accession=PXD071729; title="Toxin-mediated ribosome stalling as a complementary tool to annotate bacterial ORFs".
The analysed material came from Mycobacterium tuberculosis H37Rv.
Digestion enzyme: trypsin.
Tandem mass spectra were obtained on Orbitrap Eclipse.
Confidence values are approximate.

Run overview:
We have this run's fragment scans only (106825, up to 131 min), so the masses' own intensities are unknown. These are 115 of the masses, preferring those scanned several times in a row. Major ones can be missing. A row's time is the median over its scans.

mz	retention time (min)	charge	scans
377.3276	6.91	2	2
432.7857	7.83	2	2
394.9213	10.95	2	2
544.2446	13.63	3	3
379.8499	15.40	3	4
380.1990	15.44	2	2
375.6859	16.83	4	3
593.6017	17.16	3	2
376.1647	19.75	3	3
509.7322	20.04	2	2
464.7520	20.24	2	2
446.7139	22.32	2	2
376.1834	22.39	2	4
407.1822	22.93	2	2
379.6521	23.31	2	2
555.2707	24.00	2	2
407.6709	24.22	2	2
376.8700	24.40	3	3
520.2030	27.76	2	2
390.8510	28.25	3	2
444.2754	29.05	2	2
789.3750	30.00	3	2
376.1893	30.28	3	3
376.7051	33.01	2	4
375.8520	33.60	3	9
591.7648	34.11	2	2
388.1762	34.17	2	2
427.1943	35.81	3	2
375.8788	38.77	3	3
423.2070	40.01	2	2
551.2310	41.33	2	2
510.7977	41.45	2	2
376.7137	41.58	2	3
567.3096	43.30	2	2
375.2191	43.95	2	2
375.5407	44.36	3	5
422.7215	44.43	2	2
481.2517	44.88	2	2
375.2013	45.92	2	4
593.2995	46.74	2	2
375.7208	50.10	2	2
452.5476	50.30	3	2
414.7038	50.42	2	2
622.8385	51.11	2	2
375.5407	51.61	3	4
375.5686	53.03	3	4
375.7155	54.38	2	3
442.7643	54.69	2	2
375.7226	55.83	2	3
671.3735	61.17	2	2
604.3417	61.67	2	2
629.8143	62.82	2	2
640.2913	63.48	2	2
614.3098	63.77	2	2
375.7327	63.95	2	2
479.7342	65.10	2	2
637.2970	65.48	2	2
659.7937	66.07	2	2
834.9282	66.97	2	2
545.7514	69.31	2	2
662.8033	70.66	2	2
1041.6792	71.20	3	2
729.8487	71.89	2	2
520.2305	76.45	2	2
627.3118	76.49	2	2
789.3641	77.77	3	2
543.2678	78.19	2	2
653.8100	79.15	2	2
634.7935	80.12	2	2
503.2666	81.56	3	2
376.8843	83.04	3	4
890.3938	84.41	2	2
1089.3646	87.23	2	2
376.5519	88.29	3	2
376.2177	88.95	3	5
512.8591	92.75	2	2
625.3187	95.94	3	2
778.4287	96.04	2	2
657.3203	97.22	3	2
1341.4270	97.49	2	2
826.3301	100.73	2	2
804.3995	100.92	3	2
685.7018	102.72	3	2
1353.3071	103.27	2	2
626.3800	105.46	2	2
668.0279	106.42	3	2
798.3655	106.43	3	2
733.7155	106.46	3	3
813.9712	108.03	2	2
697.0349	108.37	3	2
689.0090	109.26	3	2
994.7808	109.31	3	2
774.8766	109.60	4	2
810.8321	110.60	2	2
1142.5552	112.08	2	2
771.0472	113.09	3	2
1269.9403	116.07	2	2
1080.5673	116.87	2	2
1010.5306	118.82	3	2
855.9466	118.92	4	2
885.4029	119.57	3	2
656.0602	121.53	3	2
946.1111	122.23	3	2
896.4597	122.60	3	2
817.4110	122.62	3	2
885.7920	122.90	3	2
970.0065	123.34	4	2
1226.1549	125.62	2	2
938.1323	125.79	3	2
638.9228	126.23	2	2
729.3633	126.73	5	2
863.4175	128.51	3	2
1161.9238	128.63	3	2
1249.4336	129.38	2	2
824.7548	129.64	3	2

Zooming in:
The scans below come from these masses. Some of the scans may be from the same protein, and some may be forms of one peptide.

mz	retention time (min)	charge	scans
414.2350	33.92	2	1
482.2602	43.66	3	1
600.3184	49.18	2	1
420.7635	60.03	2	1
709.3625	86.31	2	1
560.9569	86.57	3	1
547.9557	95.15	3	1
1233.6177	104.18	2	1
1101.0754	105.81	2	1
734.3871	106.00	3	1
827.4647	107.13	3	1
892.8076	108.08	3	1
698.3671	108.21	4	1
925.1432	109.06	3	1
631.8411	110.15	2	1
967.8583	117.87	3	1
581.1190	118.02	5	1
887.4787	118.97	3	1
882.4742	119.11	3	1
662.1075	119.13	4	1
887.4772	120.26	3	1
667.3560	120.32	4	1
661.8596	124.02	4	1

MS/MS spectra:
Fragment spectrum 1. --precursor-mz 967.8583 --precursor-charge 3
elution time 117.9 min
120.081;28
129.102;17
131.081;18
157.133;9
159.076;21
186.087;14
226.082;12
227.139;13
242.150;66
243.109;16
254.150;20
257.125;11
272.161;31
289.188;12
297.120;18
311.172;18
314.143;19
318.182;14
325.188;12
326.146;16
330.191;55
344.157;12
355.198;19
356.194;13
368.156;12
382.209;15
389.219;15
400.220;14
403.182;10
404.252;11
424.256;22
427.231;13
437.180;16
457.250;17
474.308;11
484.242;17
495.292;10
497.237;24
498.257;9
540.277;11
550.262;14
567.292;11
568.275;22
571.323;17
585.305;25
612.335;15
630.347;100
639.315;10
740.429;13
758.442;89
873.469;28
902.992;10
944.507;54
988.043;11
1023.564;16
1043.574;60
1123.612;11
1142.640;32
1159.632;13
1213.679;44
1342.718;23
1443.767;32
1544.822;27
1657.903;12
Interpretation: SALQNAASIAGLFLTTEAVVADKPEKEK
Probability: 0.99
Other contenders: none in contention
Protein: Chaperonin GroEL 2 (groEL2, P9WPE7)
What each peak is: {"Imm-F": 120.081, "y1-H2O": 129.102, "a2": 131.081, "b2": 159.076, "internal NA": 186.087, "internal LQ": 242.150, "internal QN": 243.109, "b3-H2O": 254.150, "internal NAA": 257.125, "b3": 272.161, "internal GLF": 318.182, "internal NAAS": 344.157, "internal KPE": 355.198, "internal LQN": 356.194, "b4-H2O": 382.209, "internal AGLF": 389.219, "b4": 400.220, "internal TTEA": 403.182, "y3": 404.252, "internal ALQN": 427.231, "internal PEKE": 484.242, "b5-NH3": 497.237, "b6-H2O": 567.292, "b6-NH3": 568.275, "b6": 585.305, "y5-H2O": 612.335, "y5": 630.347, "b7-NH3": 639.315, "y6-H2O": 740.429, "y6": 758.442, "y7": 873.469, "y16^2": 902.992, "y8": 944.507, "y18^2": 988.043, "y19^2": 1023.564, "y9": 1043.574, "y21^2": 1123.612, "y10": 1142.640, "y11": 1213.679, "y12": 1342.718, "y13": 1443.767, "y14": 1544.822, "y15": 1657.903}

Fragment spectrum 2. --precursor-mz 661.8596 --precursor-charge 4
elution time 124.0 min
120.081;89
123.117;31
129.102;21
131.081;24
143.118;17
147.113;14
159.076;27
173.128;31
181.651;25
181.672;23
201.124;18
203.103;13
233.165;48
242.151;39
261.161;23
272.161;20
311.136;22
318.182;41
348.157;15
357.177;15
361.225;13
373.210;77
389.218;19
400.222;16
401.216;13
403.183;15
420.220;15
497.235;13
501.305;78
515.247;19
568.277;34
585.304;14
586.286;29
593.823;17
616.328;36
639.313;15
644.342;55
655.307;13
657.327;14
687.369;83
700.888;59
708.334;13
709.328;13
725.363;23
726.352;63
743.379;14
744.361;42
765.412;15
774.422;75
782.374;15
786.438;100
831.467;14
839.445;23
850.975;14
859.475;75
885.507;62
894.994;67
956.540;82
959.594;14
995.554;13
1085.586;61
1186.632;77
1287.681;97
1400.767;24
Against scan 1, the neutral mass is about 257.14 Da lighter. Recurring here: that scan's b2, b3, b4 and b6. Moved by the same mass: that scan's y3 to 147.113 (y1 here), y5 to 373.210 (y3 here), y6 to 501.305 (y4 here), y7 to 616.328 (y5 here), y8 to 687.369 (y6 here).
Interpretation: SALQNAASIAGLFLTTEAVVADKPEK
Probability: 0.99
Other contenders: none in contention
Protein: Chaperonin GroEL 2 (groEL2, P9WPE7)
What each peak is: {"Imm-F": 120.081, "y1-H2O": 129.102, "a2": 131.081, "y1": 147.113, "b2": 159.076, "internal SI-CO": 173.128, "internal SI": 201.124, "internal TT": 203.103, "internal LF-CO": 233.165, "y4-H2O^2": 242.151, "internal LF": 261.161, "b3": 272.161, "internal GLF": 318.182, "y3": 373.210, "internal AGLF": 389.218, "b4": 400.222, "internal TTEA": 403.183, "b5-NH3": 497.235, "y4": 501.305, "b6-NH3": 568.277, "b6": 585.304, "y11^2": 593.823, "y5": 616.328, "b7-NH3": 639.313, "y12^2": 644.342, "y6": 687.369, "y13^2": 700.888, "b8-H2O": 725.363, "y14-H2O^2": 765.412, "y14^2": 774.422, "y7": 786.438, "y16^2": 859.475, "y8": 885.507, "y17^2": 894.994, "y9": 956.540, "y10": 1085.586, "y11": 1186.632, "y12": 1287.681, "y13": 1400.767}

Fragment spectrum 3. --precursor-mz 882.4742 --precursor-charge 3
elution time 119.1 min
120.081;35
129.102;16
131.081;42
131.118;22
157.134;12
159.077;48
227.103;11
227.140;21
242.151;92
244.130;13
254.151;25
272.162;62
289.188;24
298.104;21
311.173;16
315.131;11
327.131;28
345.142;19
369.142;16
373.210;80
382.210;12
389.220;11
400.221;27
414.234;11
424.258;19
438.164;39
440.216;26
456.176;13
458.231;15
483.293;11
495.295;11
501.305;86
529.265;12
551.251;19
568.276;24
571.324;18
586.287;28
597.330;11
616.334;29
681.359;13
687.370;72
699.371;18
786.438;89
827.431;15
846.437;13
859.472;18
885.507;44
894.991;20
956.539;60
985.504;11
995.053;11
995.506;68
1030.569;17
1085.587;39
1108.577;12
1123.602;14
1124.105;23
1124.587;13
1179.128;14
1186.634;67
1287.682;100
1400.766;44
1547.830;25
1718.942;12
Relative to scan 2, the neutral mass is about 0.99 Da heavier. Shared peaks include scan 2's y8, y9, y10, y11, y12, y13, y16^2 and y17^2. Shifted by that mass: scan 2's b6 to 586.287.
Interpretation: SALQN(deam)AASIAGLFLTTEAVVADKPEK
Probability: 0.95
Other contenders: none in contention
Protein: Chaperonin GroEL 2 (groEL2, P9WPE7)
What each peak is: {"Imm-F": 120.081, "y1-H2O": 129.102, "a2": 131.081, "b2": 159.077, "internal PE": 227.103, "y4-H2O^2": 242.151, "internal DK": 244.130, "b3-H2O": 254.151, "b3": 272.162, "internal QN(deam)A": 315.131, "internal N(deam)AAS": 345.142, "y3": 373.210, "b4-H2O": 382.210, "internal AGLF": 389.220, "b4": 400.221, "internal VADK": 414.234, "y4-H2O": 483.293, "y4": 501.305, "b6-H2O": 568.276, "b6": 586.287, "y5": 616.334, "y6": 687.370, "y7": 786.438, "y16^2": 859.472, "y8": 885.507, "y17^2": 894.991, "y9": 956.539, "b11": 985.504, "y19^2": 995.053, "y20^2": 1030.569, "y10": 1085.587, "y22^2": 1123.602, "y22^2 M+1": 1124.105, "y23-NH3^2": 1179.128, "y11": 1186.634, "y12": 1287.682, "y13": 1400.766, "y14": 1547.830}

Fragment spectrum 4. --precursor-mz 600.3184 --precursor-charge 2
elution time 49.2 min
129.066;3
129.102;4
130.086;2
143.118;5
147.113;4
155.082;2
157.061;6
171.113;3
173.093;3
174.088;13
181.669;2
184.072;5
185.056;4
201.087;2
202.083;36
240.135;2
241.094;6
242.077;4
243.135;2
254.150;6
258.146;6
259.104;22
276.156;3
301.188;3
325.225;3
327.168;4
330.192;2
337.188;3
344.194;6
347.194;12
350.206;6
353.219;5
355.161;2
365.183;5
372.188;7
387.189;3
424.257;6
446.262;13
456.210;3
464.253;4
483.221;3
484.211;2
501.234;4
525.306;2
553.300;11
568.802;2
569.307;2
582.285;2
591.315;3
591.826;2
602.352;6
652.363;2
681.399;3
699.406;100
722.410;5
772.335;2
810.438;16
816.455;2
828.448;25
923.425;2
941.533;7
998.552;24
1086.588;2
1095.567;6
Interpretation: NSGLEPGVVAEK
Probability: 0.99
Other contenders: none in contention
Protein: Chaperonin GroEL 2 (groEL2, P9WPE7)
What each peak is: {"y1-H2O": 129.102, "y1-NH3": 130.086, "internal GL-CO": 143.118, "y1": 147.113, "internal PG": 155.082, "internal GL": 171.113, "internal AE-CO": 173.093, "a2": 174.088, "b2-H2O": 184.072, "b2-NH3": 185.056, "internal AE": 201.087, "b2": 202.083, "b3-H2O": 241.094, "b3-NH3": 242.077, "internal LE": 243.135, "internal PGV": 254.150, "y2-H2O": 258.146, "b3": 259.104, "y2": 276.156, "a4": 344.194, "y3": 347.194, "y7^2": 350.206, "internal PGVV": 353.219, "b4-NH3": 355.161, "b4": 372.188, "internal SGLE": 387.189, "internal PGVVA": 424.257, "y4": 446.262, "b5-H2O": 483.221, "b5": 501.234, "internal PGVVAE": 553.300, "prec-H2O^2": 591.315, "y6": 602.352, "y7-H2O": 681.399, "y7": 699.406, "y8-H2O": 810.438, "y8": 828.448, "y9": 941.533, "y10": 998.552}

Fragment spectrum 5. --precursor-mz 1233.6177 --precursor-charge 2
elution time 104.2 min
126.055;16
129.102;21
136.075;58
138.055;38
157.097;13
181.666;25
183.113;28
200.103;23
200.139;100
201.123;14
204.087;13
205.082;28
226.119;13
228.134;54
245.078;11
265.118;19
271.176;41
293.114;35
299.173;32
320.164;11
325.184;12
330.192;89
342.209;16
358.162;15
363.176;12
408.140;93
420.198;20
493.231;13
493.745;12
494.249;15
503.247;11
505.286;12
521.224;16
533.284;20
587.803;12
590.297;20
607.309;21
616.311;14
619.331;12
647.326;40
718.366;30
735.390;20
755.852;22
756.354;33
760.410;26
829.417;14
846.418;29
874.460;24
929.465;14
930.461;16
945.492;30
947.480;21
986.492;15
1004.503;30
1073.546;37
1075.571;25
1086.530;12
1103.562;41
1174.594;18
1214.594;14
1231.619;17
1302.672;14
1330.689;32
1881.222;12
Interpretation: NLPAGHGLNAQTGVYEDLLAAGVAD
Probability: 0.99
Other contenders: none in contention
Protein: Chaperonin GroEL 2 (groEL2, P9WPE7)
What each peak is: {"Imm-Y": 136.075, "internal AAG": 200.103, "a2": 200.139, "y2": 205.082, "internal PAG": 226.119, "b2": 228.134, "internal LNA": 299.173, "b3": 325.184, "internal EDL": 358.162, "internal PAGH": 363.176, "internal YED": 408.140, "internal PAGHG": 420.198, "y6": 503.247, "internal YEDL": 521.224, "internal PAGHGL": 533.284, "b12^2": 587.803, "b13-H2O^2": 607.309, "b13^2": 616.311, "a7": 619.331, "b7": 647.326, "b8": 760.410, "b9": 874.460, "b10": 945.492, "b11": 1073.546, "b12": 1174.594, "b13-NH3": 1214.594, "b13": 1231.619, "b14": 1330.689}

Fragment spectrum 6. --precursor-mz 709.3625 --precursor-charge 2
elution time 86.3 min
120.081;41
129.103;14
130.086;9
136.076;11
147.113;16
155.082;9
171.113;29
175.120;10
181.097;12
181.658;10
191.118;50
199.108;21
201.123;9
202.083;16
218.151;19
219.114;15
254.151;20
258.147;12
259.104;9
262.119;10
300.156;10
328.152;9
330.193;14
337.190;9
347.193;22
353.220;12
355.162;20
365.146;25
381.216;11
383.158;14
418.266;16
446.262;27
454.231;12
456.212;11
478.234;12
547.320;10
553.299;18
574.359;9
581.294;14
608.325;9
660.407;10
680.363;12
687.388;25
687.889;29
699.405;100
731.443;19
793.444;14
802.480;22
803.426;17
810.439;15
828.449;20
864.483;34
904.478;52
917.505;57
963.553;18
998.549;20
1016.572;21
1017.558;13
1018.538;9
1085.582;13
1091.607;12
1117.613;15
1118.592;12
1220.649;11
Against scan 4, the neutral mass is about 218.09 Da heavier. The peaks in common include scan 4's y1, y3, y4, y7, y8 and y10.
Interpretation: AFNSGLEPGVVAEK
Probability: 0.90
Other contenders: none in contention
Protein: Chaperonin GroEL 2 (groEL2, P9WPE7)
What each peak is: {"Imm-F": 120.081, "y1-H2O": 129.103, "y1-NH3": 130.086, "y1": 147.113, "a2": 191.118, "b2": 219.114, "internal PGV": 254.151, "y2-H2O": 258.147, "internal NSG": 259.104, "internal GLE": 300.156, "y3": 347.193, "internal PGVV": 353.220, "y4": 446.262, "internal PGVVAE": 553.299, "y7": 699.405, "y8-H2O": 810.439, "y8": 828.449, "y10": 998.549, "y11": 1085.582}

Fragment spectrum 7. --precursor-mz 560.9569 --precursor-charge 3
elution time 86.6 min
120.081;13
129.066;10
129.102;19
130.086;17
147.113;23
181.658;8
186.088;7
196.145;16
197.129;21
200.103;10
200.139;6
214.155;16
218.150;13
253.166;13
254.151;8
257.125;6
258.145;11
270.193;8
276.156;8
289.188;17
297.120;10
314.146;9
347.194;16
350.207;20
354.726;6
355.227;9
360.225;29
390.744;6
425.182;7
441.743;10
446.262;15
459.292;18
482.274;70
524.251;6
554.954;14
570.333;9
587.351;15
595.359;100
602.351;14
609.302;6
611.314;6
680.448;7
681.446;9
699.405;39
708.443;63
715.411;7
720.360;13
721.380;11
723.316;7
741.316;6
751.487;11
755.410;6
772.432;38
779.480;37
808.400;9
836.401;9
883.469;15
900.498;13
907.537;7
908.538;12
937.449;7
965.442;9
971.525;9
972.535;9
Against scan 6, the neutral mass is about 263.14 Da heavier. Shared peaks include that scan's y1, y3, y4 and y7.
Interpretation: QIAFNSGLEPGVVAEK plus a sodium ion in place of a proton (+21.982 Da), site not determined
Probability: 0.90
Other contenders: none in contention
Protein: Chaperonin GroEL 2 (groEL2, P9WPE7)
What each peak is: {"Imm-F": 120.081, "y1-H2O": 129.102, "y1-NH3": 130.086, "y1": 147.113, "a2": 214.155, "internal PGV": 254.151, "y2-H2O": 258.145, "y2": 276.156, "y3": 347.194, "y7^2": 350.207, "y4": 446.262, "prec-H2O^3": 554.954, "y6": 602.351, "y12^2": 611.314, "y7": 699.405, "y14^2": 720.360, "b9-NH3": 965.442}

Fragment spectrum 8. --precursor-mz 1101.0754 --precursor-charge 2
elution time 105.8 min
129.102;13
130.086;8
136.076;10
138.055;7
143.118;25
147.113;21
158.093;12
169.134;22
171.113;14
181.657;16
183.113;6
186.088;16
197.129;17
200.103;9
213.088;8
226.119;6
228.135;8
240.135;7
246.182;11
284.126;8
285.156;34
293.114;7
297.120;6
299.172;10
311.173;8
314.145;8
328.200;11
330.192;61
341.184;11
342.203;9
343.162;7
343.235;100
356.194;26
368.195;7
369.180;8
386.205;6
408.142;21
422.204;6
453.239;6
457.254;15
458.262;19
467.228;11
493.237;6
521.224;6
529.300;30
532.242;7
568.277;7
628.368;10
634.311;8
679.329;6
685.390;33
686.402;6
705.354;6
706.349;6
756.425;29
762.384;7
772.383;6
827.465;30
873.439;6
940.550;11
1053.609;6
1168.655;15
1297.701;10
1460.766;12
Interpretation: GLNAQTGVYEDLLAAGVADPVK
Probability: 0.99
Other contenders: none in contention
Protein: Chaperonin GroEL 2 (groEL2, P9WPE7)
What each peak is: {"y1-H2O": 129.102, "y1-NH3": 130.086, "Imm-Y": 136.076, "a2": 143.118, "y1": 147.113, "internal NA-CO": 158.093, "internal PV-CO": 169.134, "b2": 171.113, "internal NA": 186.088, "internal PV": 197.129, "internal AQ": 200.103, "internal DP": 213.088, "internal LN": 228.135, "y2": 246.182, "internal ADP": 284.126, "b3": 285.156, "internal YE": 293.114, "internal LNA": 299.172, "internal NAQ": 314.145, "a4": 328.200, "internal DLL": 342.203, "internal GVAD": 343.162, "y3": 343.235, "b4": 356.194, "internal QTGV": 386.205, "internal YED": 408.142, "y4": 458.262, "b5-NH3": 467.228, "internal YEDL": 521.224, "y5": 529.300, "b6-NH3": 568.277, "y6": 628.368, "y7": 685.390, "y8": 756.425, "y9": 827.465, "y10": 940.550, "y12": 1168.655, "y13": 1297.701, "y14": 1460.766}

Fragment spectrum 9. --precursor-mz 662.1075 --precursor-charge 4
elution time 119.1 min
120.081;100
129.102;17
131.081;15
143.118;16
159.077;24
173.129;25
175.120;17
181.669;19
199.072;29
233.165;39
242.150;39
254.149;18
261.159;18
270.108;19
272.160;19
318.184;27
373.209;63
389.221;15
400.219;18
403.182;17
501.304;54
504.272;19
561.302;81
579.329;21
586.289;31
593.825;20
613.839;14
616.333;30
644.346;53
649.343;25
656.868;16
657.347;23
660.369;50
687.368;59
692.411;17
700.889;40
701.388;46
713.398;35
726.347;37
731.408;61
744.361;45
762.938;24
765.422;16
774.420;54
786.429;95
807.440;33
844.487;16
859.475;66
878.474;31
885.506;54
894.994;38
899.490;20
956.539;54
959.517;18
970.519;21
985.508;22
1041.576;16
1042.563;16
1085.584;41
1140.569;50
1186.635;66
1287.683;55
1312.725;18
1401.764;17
The same neutral mass as scan 3, at another charge and at about the same time. Recurring here: that scan's y7, y8, y9, y10, y11, y12, y16^2 and y17^2.
Interpretation: SALQN(deam)AASIAGLFLTTEAVVADKPEK
Probability: 0.90
Other contenders: none in contention
Protein: Chaperonin GroEL 2 (groEL2, P9WPE7)
What each peak is: {"Imm-F": 120.081, "y1-H2O": 129.102, "a2": 131.081, "b2": 159.077, "internal LF-CO": 233.165, "y4-H2O^2": 242.150, "b3-H2O": 254.149, "internal LF": 261.159, "b3": 272.160, "internal GLF": 318.184, "y3": 373.209, "internal AGLF": 389.221, "b4": 400.219, "internal TTEA": 403.182, "y4": 501.304, "b6": 586.289, "y11^2": 593.825, "y5": 616.333, "y12^2": 644.346, "y6": 687.368, "y13^2": 700.889, "y13^2 M+1": 701.388, "b8-H2O": 726.347, "b8": 744.361, "y14-H2O^2": 765.422, "y14^2": 774.420, "y7": 786.429, "y16^2": 859.475, "y8": 885.506, "y17^2": 894.994, "y9": 956.539, "b11": 985.508, "y10": 1085.584, "y11": 1186.635, "y12": 1287.683}

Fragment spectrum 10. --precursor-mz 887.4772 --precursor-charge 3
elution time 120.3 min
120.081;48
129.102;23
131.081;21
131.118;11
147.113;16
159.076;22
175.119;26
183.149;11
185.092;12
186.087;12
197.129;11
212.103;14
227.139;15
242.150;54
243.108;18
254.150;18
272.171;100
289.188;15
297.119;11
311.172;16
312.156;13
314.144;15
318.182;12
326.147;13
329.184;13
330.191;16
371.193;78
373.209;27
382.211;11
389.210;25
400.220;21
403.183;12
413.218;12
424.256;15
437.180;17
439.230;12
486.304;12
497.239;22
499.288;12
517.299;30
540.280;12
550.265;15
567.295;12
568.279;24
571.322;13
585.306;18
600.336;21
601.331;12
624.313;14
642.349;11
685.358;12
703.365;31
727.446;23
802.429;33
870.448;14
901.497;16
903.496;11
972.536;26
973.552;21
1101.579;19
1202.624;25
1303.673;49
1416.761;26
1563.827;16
Compared with scan 2, the neutral mass is about 16.00 Da heavier. Shared peaks include that scan's b2, b4, b6 and y1. Shifted by that mass: scan 2's y3 to 389.210, y4 to 517.299, y6 to 703.365, y7 to 802.429, y8 to 901.497.
Interpretation: SALQNAASIAGLFLTTEAVVADKP(ox)EK
Probability: 0.70
Other contenders: none in contention
Protein: Chaperonin GroEL 2 (groEL2, P9WPE7), if the peptide is right
What each peak is: {"Imm-F": 120.081, "y1-H2O": 129.102, "a2": 131.081, "y1": 147.113, "b2": 159.076, "internal NA": 186.087, "internal LQ": 242.150, "internal QN": 243.108, "b3-H2O": 254.150, "internal QNA": 314.144, "internal GLF": 318.182, "internal SIAG": 329.184, "y3-H2O": 371.193, "b4-H2O": 382.211, "y3": 389.210, "b4": 400.220, "internal TTEA": 403.183, "b5-NH3": 497.239, "y4-H2O": 499.288, "y4": 517.299, "b6-H2O": 567.295, "b6-NH3": 568.279, "b6": 585.306, "y6-H2O": 685.358, "y6": 703.365, "y7": 802.429, "y8": 901.497, "y9": 972.536, "y10": 1101.579, "y11": 1202.624, "y12": 1303.673, "y13": 1416.761, "y14": 1563.827}

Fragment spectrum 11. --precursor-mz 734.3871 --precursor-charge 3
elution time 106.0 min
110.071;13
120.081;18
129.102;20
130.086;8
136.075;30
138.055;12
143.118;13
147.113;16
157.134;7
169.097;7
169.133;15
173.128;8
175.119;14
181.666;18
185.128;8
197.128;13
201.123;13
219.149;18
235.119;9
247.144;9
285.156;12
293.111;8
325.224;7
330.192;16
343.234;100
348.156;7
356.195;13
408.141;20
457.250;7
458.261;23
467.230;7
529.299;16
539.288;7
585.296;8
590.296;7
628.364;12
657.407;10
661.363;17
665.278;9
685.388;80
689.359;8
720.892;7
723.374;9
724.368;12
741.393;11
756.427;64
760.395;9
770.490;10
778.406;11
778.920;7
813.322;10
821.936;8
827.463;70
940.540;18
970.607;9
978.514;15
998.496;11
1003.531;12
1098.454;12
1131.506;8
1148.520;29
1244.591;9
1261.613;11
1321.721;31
Same neutral mass as scan 8, in a different charge state and at about the same time. Shared peaks include scan 8's y3, y4, y5, y6, y7, y8, y9 and y10.
Interpretation: GLNAQTGVYEDLLAAGVADPVK
Probability: 0.99
Other contenders: none in contention
Protein: Chaperonin GroEL 2 (groEL2, P9WPE7)
What each peak is: {"y1-H2O": 129.102, "y1-NH3": 130.086, "Imm-Y": 136.075, "a2": 143.118, "y1": 147.113, "internal LA-CO": 157.134, "internal PV-CO": 169.133, "internal LA": 185.128, "internal PV": 197.128, "b3": 285.156, "internal YE": 293.111, "y3-H2O": 325.224, "y3": 343.234, "b4": 356.195, "internal YED": 408.141, "y4": 458.261, "b5-NH3": 467.230, "y5": 529.299, "b6": 585.296, "y6": 628.364, "y7": 685.388, "b8-H2O": 723.374, "b8-NH3": 724.368, "b8": 741.393, "y8": 756.427, "y9": 827.463, "y10": 940.540, "b11-NH3": 1131.506, "b11": 1148.520, "b12-NH3": 1244.591, "b12": 1261.613}

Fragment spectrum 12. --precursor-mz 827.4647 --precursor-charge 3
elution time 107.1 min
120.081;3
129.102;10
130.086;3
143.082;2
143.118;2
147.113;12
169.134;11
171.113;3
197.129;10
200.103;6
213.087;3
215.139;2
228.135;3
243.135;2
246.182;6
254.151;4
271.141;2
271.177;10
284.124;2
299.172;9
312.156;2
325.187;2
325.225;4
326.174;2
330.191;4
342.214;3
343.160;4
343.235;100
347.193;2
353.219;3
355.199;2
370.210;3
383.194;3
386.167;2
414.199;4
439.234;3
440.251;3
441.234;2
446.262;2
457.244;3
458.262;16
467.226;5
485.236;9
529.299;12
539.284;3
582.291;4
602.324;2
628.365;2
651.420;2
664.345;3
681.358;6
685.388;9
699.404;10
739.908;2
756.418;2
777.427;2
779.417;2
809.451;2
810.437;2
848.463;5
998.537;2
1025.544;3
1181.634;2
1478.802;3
Relative to scan 6, the neutral mass is about 1062.66 Da heavier. The peaks in common include scan 6's y1, y3, y4 and y7.
Interpretation: VALEAPLKQIAFNSGLEPGVVAEK
Probability: 0.90
Other contenders: none in contention
Protein: Chaperonin GroEL 2 (groEL2, P9WPE7)
What each peak is: {"Imm-F": 120.081, "y1-H2O": 129.102, "y1-NH3": 130.086, "a2": 143.118, "y1": 147.113, "b2": 171.113, "y3": 347.193, "y4": 446.262, "y7": 699.404, "y8-H2O": 810.437}

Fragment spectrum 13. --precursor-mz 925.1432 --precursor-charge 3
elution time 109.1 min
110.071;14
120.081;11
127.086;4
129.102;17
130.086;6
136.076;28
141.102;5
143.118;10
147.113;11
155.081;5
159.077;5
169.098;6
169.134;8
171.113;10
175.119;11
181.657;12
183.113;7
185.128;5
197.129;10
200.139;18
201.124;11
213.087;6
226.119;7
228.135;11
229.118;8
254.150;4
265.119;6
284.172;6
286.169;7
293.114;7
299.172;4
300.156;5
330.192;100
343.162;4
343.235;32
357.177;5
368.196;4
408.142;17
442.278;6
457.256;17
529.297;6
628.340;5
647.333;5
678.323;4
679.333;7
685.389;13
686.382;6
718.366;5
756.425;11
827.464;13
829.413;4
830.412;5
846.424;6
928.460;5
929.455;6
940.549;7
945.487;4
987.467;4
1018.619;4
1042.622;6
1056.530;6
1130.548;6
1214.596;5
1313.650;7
Interpretation: NLPAGHGLNAQ(-nh3)TGVYEDLLAAGVADPVK
Probability: 0.25
Other contenders: NLPAGHGLN(-nh3)AQTGVYEDLLAAGVADPVK (0.10)
The site of the modification is ambiguous.
Protein: Chaperonin GroEL 2 (groEL2, P9WPE7), if the peptide is right
What each peak is (best match): {"Imm-H": 110.071, "y1-H2O": 129.102, "y1-NH3": 130.086, "Imm-Y": 136.076, "y1": 147.113, "a2": 200.139, "internal PAG": 226.119, "b2": 228.135, "internal LNA": 299.172, "internal GVAD": 343.162, "y3": 343.235, "internal YED": 408.142, "y5": 529.297, "b7": 647.333, "y7": 685.389, "y8": 756.425, "y9": 827.464, "b10-NH3": 928.460, "y10": 940.549, "b10": 945.487, "b11": 1056.530, "b13": 1214.596, "b14": 1313.650}

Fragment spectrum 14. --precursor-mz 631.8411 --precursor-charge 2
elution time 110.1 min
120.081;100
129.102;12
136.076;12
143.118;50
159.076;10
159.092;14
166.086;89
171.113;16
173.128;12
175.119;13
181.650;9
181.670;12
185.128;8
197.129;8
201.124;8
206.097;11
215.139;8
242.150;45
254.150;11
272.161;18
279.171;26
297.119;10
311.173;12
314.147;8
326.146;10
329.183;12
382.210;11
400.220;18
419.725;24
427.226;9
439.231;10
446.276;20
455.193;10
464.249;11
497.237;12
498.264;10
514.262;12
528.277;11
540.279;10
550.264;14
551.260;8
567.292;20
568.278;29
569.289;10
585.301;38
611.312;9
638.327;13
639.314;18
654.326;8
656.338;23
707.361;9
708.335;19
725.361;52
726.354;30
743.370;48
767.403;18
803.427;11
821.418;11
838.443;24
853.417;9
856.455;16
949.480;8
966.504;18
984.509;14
Relative to scan 2, the neutral mass is about 1381.74 Da lighter. Shared peaks include scan 2's b2, b3, b4 and b6.
Interpretation: SALQNAASIAGLF
Probability: 0.99
Other contenders: none in contention
Protein: Chaperonin GroEL 2 (groEL2, P9WPE7)
What each peak is: {"Imm-F": 120.081, "internal GL-CO": 143.118, "b2": 159.076, "y1": 166.086, "internal GL": 171.113, "internal SI-CO": 173.128, "internal AL": 185.128, "internal SI": 201.124, "internal LQ": 242.150, "b3-H2O": 254.150, "b3": 272.161, "y2": 279.171, "internal QNA": 314.147, "internal SIAG": 329.183, "b4-H2O": 382.210, "b4": 400.220, "b5-NH3": 497.237, "b5": 514.262, "b6-H2O": 567.292, "b6-NH3": 568.278, "b6": 585.301, "b7-H2O": 638.327, "b7-NH3": 639.314, "b7": 656.338, "b8-H2O": 725.361, "b8": 743.370, "b9-H2O": 838.443, "b9": 856.455, "b11-H2O": 966.504, "b11": 984.509}

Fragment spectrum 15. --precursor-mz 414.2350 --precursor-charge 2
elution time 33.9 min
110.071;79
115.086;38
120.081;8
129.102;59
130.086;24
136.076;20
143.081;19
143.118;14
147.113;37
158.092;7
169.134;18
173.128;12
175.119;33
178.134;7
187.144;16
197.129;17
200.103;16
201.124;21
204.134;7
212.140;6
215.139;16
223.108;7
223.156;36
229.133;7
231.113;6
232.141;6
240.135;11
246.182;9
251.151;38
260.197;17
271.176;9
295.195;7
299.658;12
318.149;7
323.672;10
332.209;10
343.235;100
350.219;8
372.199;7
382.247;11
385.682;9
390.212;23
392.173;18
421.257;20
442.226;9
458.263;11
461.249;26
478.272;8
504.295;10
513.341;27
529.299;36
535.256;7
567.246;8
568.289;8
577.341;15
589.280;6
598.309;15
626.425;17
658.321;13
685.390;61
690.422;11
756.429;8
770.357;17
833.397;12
Compared with scan 8, this peptide measures about 1373.68 Da lighter. The peaks in common include scan 8's y1, y2, y3, y4, y5, y7 and y8.
Interpretation: AAGVADPVK
Probability: 0.99
Other contenders: none in contention
Protein: Chaperonin GroEL 2 (groEL2, P9WPE7)
What each peak is: {"a2": 115.086, "y1-H2O": 129.102, "y1-NH3": 130.086, "b2": 143.081, "y1": 147.113, "b3": 200.103, "y2": 246.182, "y3": 343.235, "y4": 458.263, "y5": 529.299, "y7": 685.390, "y8": 756.429}

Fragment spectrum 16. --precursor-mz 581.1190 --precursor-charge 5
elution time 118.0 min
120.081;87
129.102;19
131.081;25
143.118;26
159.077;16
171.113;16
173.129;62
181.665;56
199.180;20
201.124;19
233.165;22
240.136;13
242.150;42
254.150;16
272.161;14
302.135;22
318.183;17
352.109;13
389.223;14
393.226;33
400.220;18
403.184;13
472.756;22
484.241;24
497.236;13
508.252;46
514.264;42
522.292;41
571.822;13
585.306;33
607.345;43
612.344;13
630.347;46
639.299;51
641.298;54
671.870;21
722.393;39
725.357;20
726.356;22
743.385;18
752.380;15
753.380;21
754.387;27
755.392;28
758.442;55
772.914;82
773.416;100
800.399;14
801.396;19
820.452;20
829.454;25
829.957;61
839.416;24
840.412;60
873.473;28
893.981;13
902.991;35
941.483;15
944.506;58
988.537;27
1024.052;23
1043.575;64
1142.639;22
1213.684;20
The same neutral mass as scan 1, in a different charge state and at about the same time. The peaks in common include scan 1's y5, y6, y7, y8, y9, y10, y11 and y16^2.
Interpretation: SALQNAASIAGLFLTTEAVVADKPEKEK
Probability: 0.99
Other contenders: none in contention
Protein: Chaperonin GroEL 2 (groEL2, P9WPE7)
What each peak is: {"Imm-F": 120.081, "y1-H2O": 129.102, "a2": 131.081, "internal GL-CO": 143.118, "b2": 159.077, "internal GL": 171.113, "internal SI-CO": 173.129, "internal SI": 201.124, "internal LQ": 242.150, "b3-H2O": 254.150, "b3": 272.161, "internal TEA": 302.135, "internal GLF": 318.183, "b4": 400.220, "internal TTEA": 403.184, "y8^2": 472.756, "internal PEKE": 484.241, "b5-NH3": 497.236, "b5": 514.264, "y9^2": 522.292, "y10^2": 571.822, "b6": 585.306, "y11^2": 607.345, "y5": 630.347, "y12^2": 671.870, "y13^2": 722.393, "b8-H2O": 725.357, "y6": 758.442, "y14^2": 772.914, "y14^2 M+1": 773.416, "y15-H2O^2": 820.452, "y15^2": 829.454, "y7": 873.473, "y16-H2O^2": 893.981, "y16^2": 902.991, "y8": 944.506, "y9": 1043.575, "y10": 1142.639, "y11": 1213.684}
Likely interfering peptide: LLQMGDAAVSLMDAFR (3+, m/z 579.96): y3 393.226, y4 508.252, y6 752.380, b8 800.399, y7 839.416

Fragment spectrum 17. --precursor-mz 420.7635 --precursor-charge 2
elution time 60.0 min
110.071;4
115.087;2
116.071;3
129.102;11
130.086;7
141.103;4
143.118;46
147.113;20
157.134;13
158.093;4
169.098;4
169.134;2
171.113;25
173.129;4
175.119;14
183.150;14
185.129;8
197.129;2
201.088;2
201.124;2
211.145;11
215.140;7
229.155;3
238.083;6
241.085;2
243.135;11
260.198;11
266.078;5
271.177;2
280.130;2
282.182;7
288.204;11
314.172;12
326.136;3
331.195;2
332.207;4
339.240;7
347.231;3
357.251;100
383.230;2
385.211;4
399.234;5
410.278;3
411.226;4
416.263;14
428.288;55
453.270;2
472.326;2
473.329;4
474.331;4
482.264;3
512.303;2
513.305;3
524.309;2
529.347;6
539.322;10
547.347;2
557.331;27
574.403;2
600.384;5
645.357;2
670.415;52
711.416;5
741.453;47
Interpretation: VALEAPLK
Probability: 0.99
Other contenders: none in contention
Protein: Chaperonin GroEL 2 (groEL2, P9WPE7)
What each peak is: {"y1-H2O": 129.102, "y1-NH3": 130.086, "internal AP-CO": 141.103, "a2": 143.118, "y1": 147.113, "internal AL-CO": 157.134, "internal AP": 169.098, "b2": 171.113, "internal PL-CO": 183.150, "internal AL": 185.129, "internal EA": 201.088, "internal PL": 211.145, "internal LE-CO": 215.140, "internal LE": 243.135, "y2": 260.198, "internal APL": 282.182, "internal ALE": 314.172, "y3-H2O": 339.240, "y3": 357.251, "internal ALEA": 385.211, "y4-H2O": 410.278, "internal LEAP": 411.226, "y4": 428.288, "y5-H2O": 539.322, "y5": 557.331, "y6": 670.415, "y7": 741.453}

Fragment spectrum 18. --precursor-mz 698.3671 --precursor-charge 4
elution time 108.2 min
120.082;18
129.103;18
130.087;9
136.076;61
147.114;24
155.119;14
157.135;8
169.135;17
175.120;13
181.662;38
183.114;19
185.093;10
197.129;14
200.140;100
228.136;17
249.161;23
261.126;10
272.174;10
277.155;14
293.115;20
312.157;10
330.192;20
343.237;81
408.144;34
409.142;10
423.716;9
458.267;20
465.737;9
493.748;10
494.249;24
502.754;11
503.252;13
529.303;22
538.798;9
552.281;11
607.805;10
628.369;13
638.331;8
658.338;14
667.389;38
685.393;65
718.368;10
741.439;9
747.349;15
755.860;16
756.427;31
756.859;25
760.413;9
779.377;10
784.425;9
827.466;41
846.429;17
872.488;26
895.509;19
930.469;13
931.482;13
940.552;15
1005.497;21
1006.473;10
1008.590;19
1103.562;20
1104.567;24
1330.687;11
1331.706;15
Compared with scan 5, this peptide measures about 324.22 Da heavier. Shared peaks include that scan's b2, b8 and b14. Moved by the same mass: that scan's y2 to 529.303 (y5 here), y6 to 827.466 (y9 here).
Interpretation: NLPAGHGLNAQTGVYEDLLAAGVADPVK
Probability: 0.90
Other contenders: none in contention
Protein: Chaperonin GroEL 2 (groEL2, P9WPE7)
What each peak is: {"y1-H2O": 129.103, "y1-NH3": 130.087, "Imm-Y": 136.076, "y1": 147.114, "internal PV-CO": 169.135, "internal PV": 197.129, "a2": 200.140, "b2": 228.136, "internal YE": 293.115, "internal DPV": 312.157, "y3": 343.237, "internal YED": 408.144, "y4": 458.267, "y5": 529.303, "b13-NH3^2": 607.805, "y6": 628.369, "y7-H2O": 667.389, "y7": 685.393, "y8": 756.427, "b8": 760.413, "y9": 827.466, "y10": 940.552, "b14": 1330.687}

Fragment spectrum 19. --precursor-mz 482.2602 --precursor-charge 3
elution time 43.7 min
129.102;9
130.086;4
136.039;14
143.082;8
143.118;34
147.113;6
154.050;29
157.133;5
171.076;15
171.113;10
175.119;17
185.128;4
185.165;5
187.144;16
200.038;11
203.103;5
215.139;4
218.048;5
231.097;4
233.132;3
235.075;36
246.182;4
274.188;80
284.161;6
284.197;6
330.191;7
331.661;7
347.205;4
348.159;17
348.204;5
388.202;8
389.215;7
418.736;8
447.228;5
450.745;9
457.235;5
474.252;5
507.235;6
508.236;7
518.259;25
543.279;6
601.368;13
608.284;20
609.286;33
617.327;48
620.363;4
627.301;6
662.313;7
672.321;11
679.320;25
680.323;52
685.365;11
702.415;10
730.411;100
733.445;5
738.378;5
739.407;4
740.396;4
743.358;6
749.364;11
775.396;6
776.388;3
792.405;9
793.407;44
Interpretation: KLEGDEATGANIVK
Probability: 0.85
Other contenders: none in contention
Protein: Chaperonin GroEL 2 (groEL2, P9WPE7)
What each peak is: {"y1-H2O": 129.102, "y1-NH3": 130.086, "y1": 147.113, "y2": 246.182, "b5": 543.279, "y6": 601.368, "b6": 672.321, "y7": 702.415, "b7": 743.358}

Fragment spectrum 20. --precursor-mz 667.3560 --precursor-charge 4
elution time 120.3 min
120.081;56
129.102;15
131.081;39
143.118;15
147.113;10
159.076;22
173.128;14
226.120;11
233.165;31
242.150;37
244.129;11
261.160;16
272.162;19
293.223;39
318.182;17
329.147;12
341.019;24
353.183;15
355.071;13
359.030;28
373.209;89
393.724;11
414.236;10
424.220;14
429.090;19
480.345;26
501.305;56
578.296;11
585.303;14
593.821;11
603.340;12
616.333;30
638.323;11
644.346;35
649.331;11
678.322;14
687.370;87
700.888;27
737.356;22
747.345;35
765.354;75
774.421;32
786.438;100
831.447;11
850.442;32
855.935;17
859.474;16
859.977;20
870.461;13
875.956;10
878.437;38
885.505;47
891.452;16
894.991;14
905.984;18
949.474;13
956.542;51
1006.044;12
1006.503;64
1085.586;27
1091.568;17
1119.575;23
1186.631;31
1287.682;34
Interpretation: unidentified

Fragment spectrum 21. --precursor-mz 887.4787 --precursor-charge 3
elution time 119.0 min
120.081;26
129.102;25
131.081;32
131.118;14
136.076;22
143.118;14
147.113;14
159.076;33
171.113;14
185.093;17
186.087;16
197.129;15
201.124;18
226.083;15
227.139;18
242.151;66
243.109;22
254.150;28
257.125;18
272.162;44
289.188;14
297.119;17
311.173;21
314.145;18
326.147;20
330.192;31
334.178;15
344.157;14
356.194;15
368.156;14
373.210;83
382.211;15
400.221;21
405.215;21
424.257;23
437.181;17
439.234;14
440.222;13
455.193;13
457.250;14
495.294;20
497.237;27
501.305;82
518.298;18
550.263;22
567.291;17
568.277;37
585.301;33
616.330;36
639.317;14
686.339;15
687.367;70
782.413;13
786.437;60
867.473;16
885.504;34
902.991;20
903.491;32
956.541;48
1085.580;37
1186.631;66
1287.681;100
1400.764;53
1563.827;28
Interpretation: unassigned

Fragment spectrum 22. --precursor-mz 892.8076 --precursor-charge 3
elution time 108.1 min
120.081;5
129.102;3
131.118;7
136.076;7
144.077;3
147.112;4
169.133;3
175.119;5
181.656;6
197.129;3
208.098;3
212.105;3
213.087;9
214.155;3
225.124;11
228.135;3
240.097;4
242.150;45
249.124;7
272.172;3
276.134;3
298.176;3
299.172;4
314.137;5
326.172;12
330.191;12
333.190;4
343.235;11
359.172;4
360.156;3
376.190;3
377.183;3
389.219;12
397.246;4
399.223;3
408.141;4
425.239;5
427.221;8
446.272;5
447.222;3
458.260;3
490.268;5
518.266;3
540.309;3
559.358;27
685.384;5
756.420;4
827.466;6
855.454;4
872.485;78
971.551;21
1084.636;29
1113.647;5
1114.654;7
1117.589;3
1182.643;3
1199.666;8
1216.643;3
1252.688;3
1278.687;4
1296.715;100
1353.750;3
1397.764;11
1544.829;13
Against scan 18, the neutral mass is about 114.04 Da lighter. Shared peaks include that scan's y1, y3, y4, y7, y8 and y9. Shifted by that mass: that scan's b14 to 1216.643 (b13 here).
Interpretation: LPAGHGLNAQTGVYEDLLAAGVADPVK
Probability: 0.80
Other contenders: none in contention
Protein: Chaperonin GroEL 2 (groEL2, P9WPE7), if the peptide is right
What each peak is: {"y1-H2O": 129.102, "Imm-Y": 136.076, "y1": 147.112, "y3": 343.235, "y4": 458.260, "y7": 685.384, "y8": 756.420, "y9": 827.466, "b12": 1117.589, "b13": 1216.643}

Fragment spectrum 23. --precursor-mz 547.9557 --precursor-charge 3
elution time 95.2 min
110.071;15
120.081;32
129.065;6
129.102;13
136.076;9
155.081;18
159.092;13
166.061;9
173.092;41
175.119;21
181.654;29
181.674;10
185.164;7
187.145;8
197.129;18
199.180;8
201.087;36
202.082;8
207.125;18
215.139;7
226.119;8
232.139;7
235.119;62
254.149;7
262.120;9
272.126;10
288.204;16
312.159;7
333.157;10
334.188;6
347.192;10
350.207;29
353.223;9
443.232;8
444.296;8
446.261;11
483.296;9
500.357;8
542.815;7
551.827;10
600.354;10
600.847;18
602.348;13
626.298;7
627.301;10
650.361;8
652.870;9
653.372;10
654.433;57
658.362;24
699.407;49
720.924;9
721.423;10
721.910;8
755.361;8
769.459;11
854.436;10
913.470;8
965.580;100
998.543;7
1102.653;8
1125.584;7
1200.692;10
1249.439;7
Relative to scan 7, the neutral mass is about 39.00 Da lighter. Shared peaks include that scan's y3, y4, y6, y7 and y7^2.
Interpretation: (pyro)-QIAFNSGLEPGVVAEK
Probability: 0.90
Other contenders: none in contention
Protein: Chaperonin GroEL 2 (groEL2, P9WPE7)
What each peak is: {"Imm-F": 120.081, "y1-H2O": 129.102, "a2": 197.129, "y3": 347.192, "y7^2": 350.207, "b4": 443.232, "y4": 446.261, "y6": 602.348, "b6-H2O": 626.298, "y7": 699.407, "y10": 998.543}
Likely interfering peptide: AEAAVPHPVDPIVLGR (3+, m/z 547.64): y1 175.119, b2 201.087, y2 232.139, b3 272.126, y4 444.296, y6 654.433, y7 769.459, y9 965.580

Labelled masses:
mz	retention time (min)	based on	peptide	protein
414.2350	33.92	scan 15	AAGVADPVK	groEL2
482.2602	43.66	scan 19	KLEGDEATGANIVK	groEL2
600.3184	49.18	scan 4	NSGLEPGVVAEK	groEL2
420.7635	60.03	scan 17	VALEAPLK	groEL2
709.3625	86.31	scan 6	AFNSGLEPGVVAEK	groEL2
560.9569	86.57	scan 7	QIAFNSGLEPGVVAEK and a sodium ion in place of a proton (+21.982 Da), position not fixed by the fragments	groEL2
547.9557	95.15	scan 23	(pyro)-QIAFNSGLEPGVVAEK	groEL2
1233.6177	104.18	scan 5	NLPAGHGLNAQTGVYEDLLAAGVAD	groEL2
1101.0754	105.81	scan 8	GLNAQTGVYEDLLAAGVADPVK	groEL2
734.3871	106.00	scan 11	GLNAQTGVYEDLLAAGVADPVK	groEL2
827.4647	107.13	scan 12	VALEAPLKQIAFNSGLEPGVVAEK	groEL2
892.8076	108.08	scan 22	LPAGHGLNAQTGVYEDLLAAGVADPVK (uncertain)	groEL2, if the peptide is right
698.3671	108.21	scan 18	NLPAGHGLNAQTGVYEDLLAAGVADPVK	groEL2
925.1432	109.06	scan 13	NLPAGHGLNAQ(-nh3)TGVYEDLLAAGVADPVK (only a guess)	groEL2, if the peptide is right
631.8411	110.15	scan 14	SALQNAASIAGLF	groEL2
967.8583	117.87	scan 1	SALQNAASIAGLFLTTEAVVADKPEKEK	groEL2
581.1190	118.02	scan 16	SALQNAASIAGLFLTTEAVVADKPEKEK	groEL2
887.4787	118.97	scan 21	not assigned	-
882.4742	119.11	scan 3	SALQN(deam)AASIAGLFLTTEAVVADKPEK	groEL2
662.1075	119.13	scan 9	SALQN(deam)AASIAGLFLTTEAVVADKPEK	groEL2
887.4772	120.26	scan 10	SALQNAASIAGLFLTTEAVVADKP(ox)EK (uncertain)	groEL2, if the peptide is right
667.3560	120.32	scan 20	not assigned	-
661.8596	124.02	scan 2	SALQNAASIAGLFLTTEAVVADKPEK	groEL2

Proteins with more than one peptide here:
- Scans 1, 2, 3, 4, 5, 6, 7, 8, 9, 11, 12, 14, 15, 16, 17, 18, 19 and 23: 13 peptides of Chaperonin GroEL 2 (groEL2, P9WPE7). These scans cover residues 428-465, 468-495 and 499-526 of its 540 residues. Scans 10, 13 and 22 may belong here too.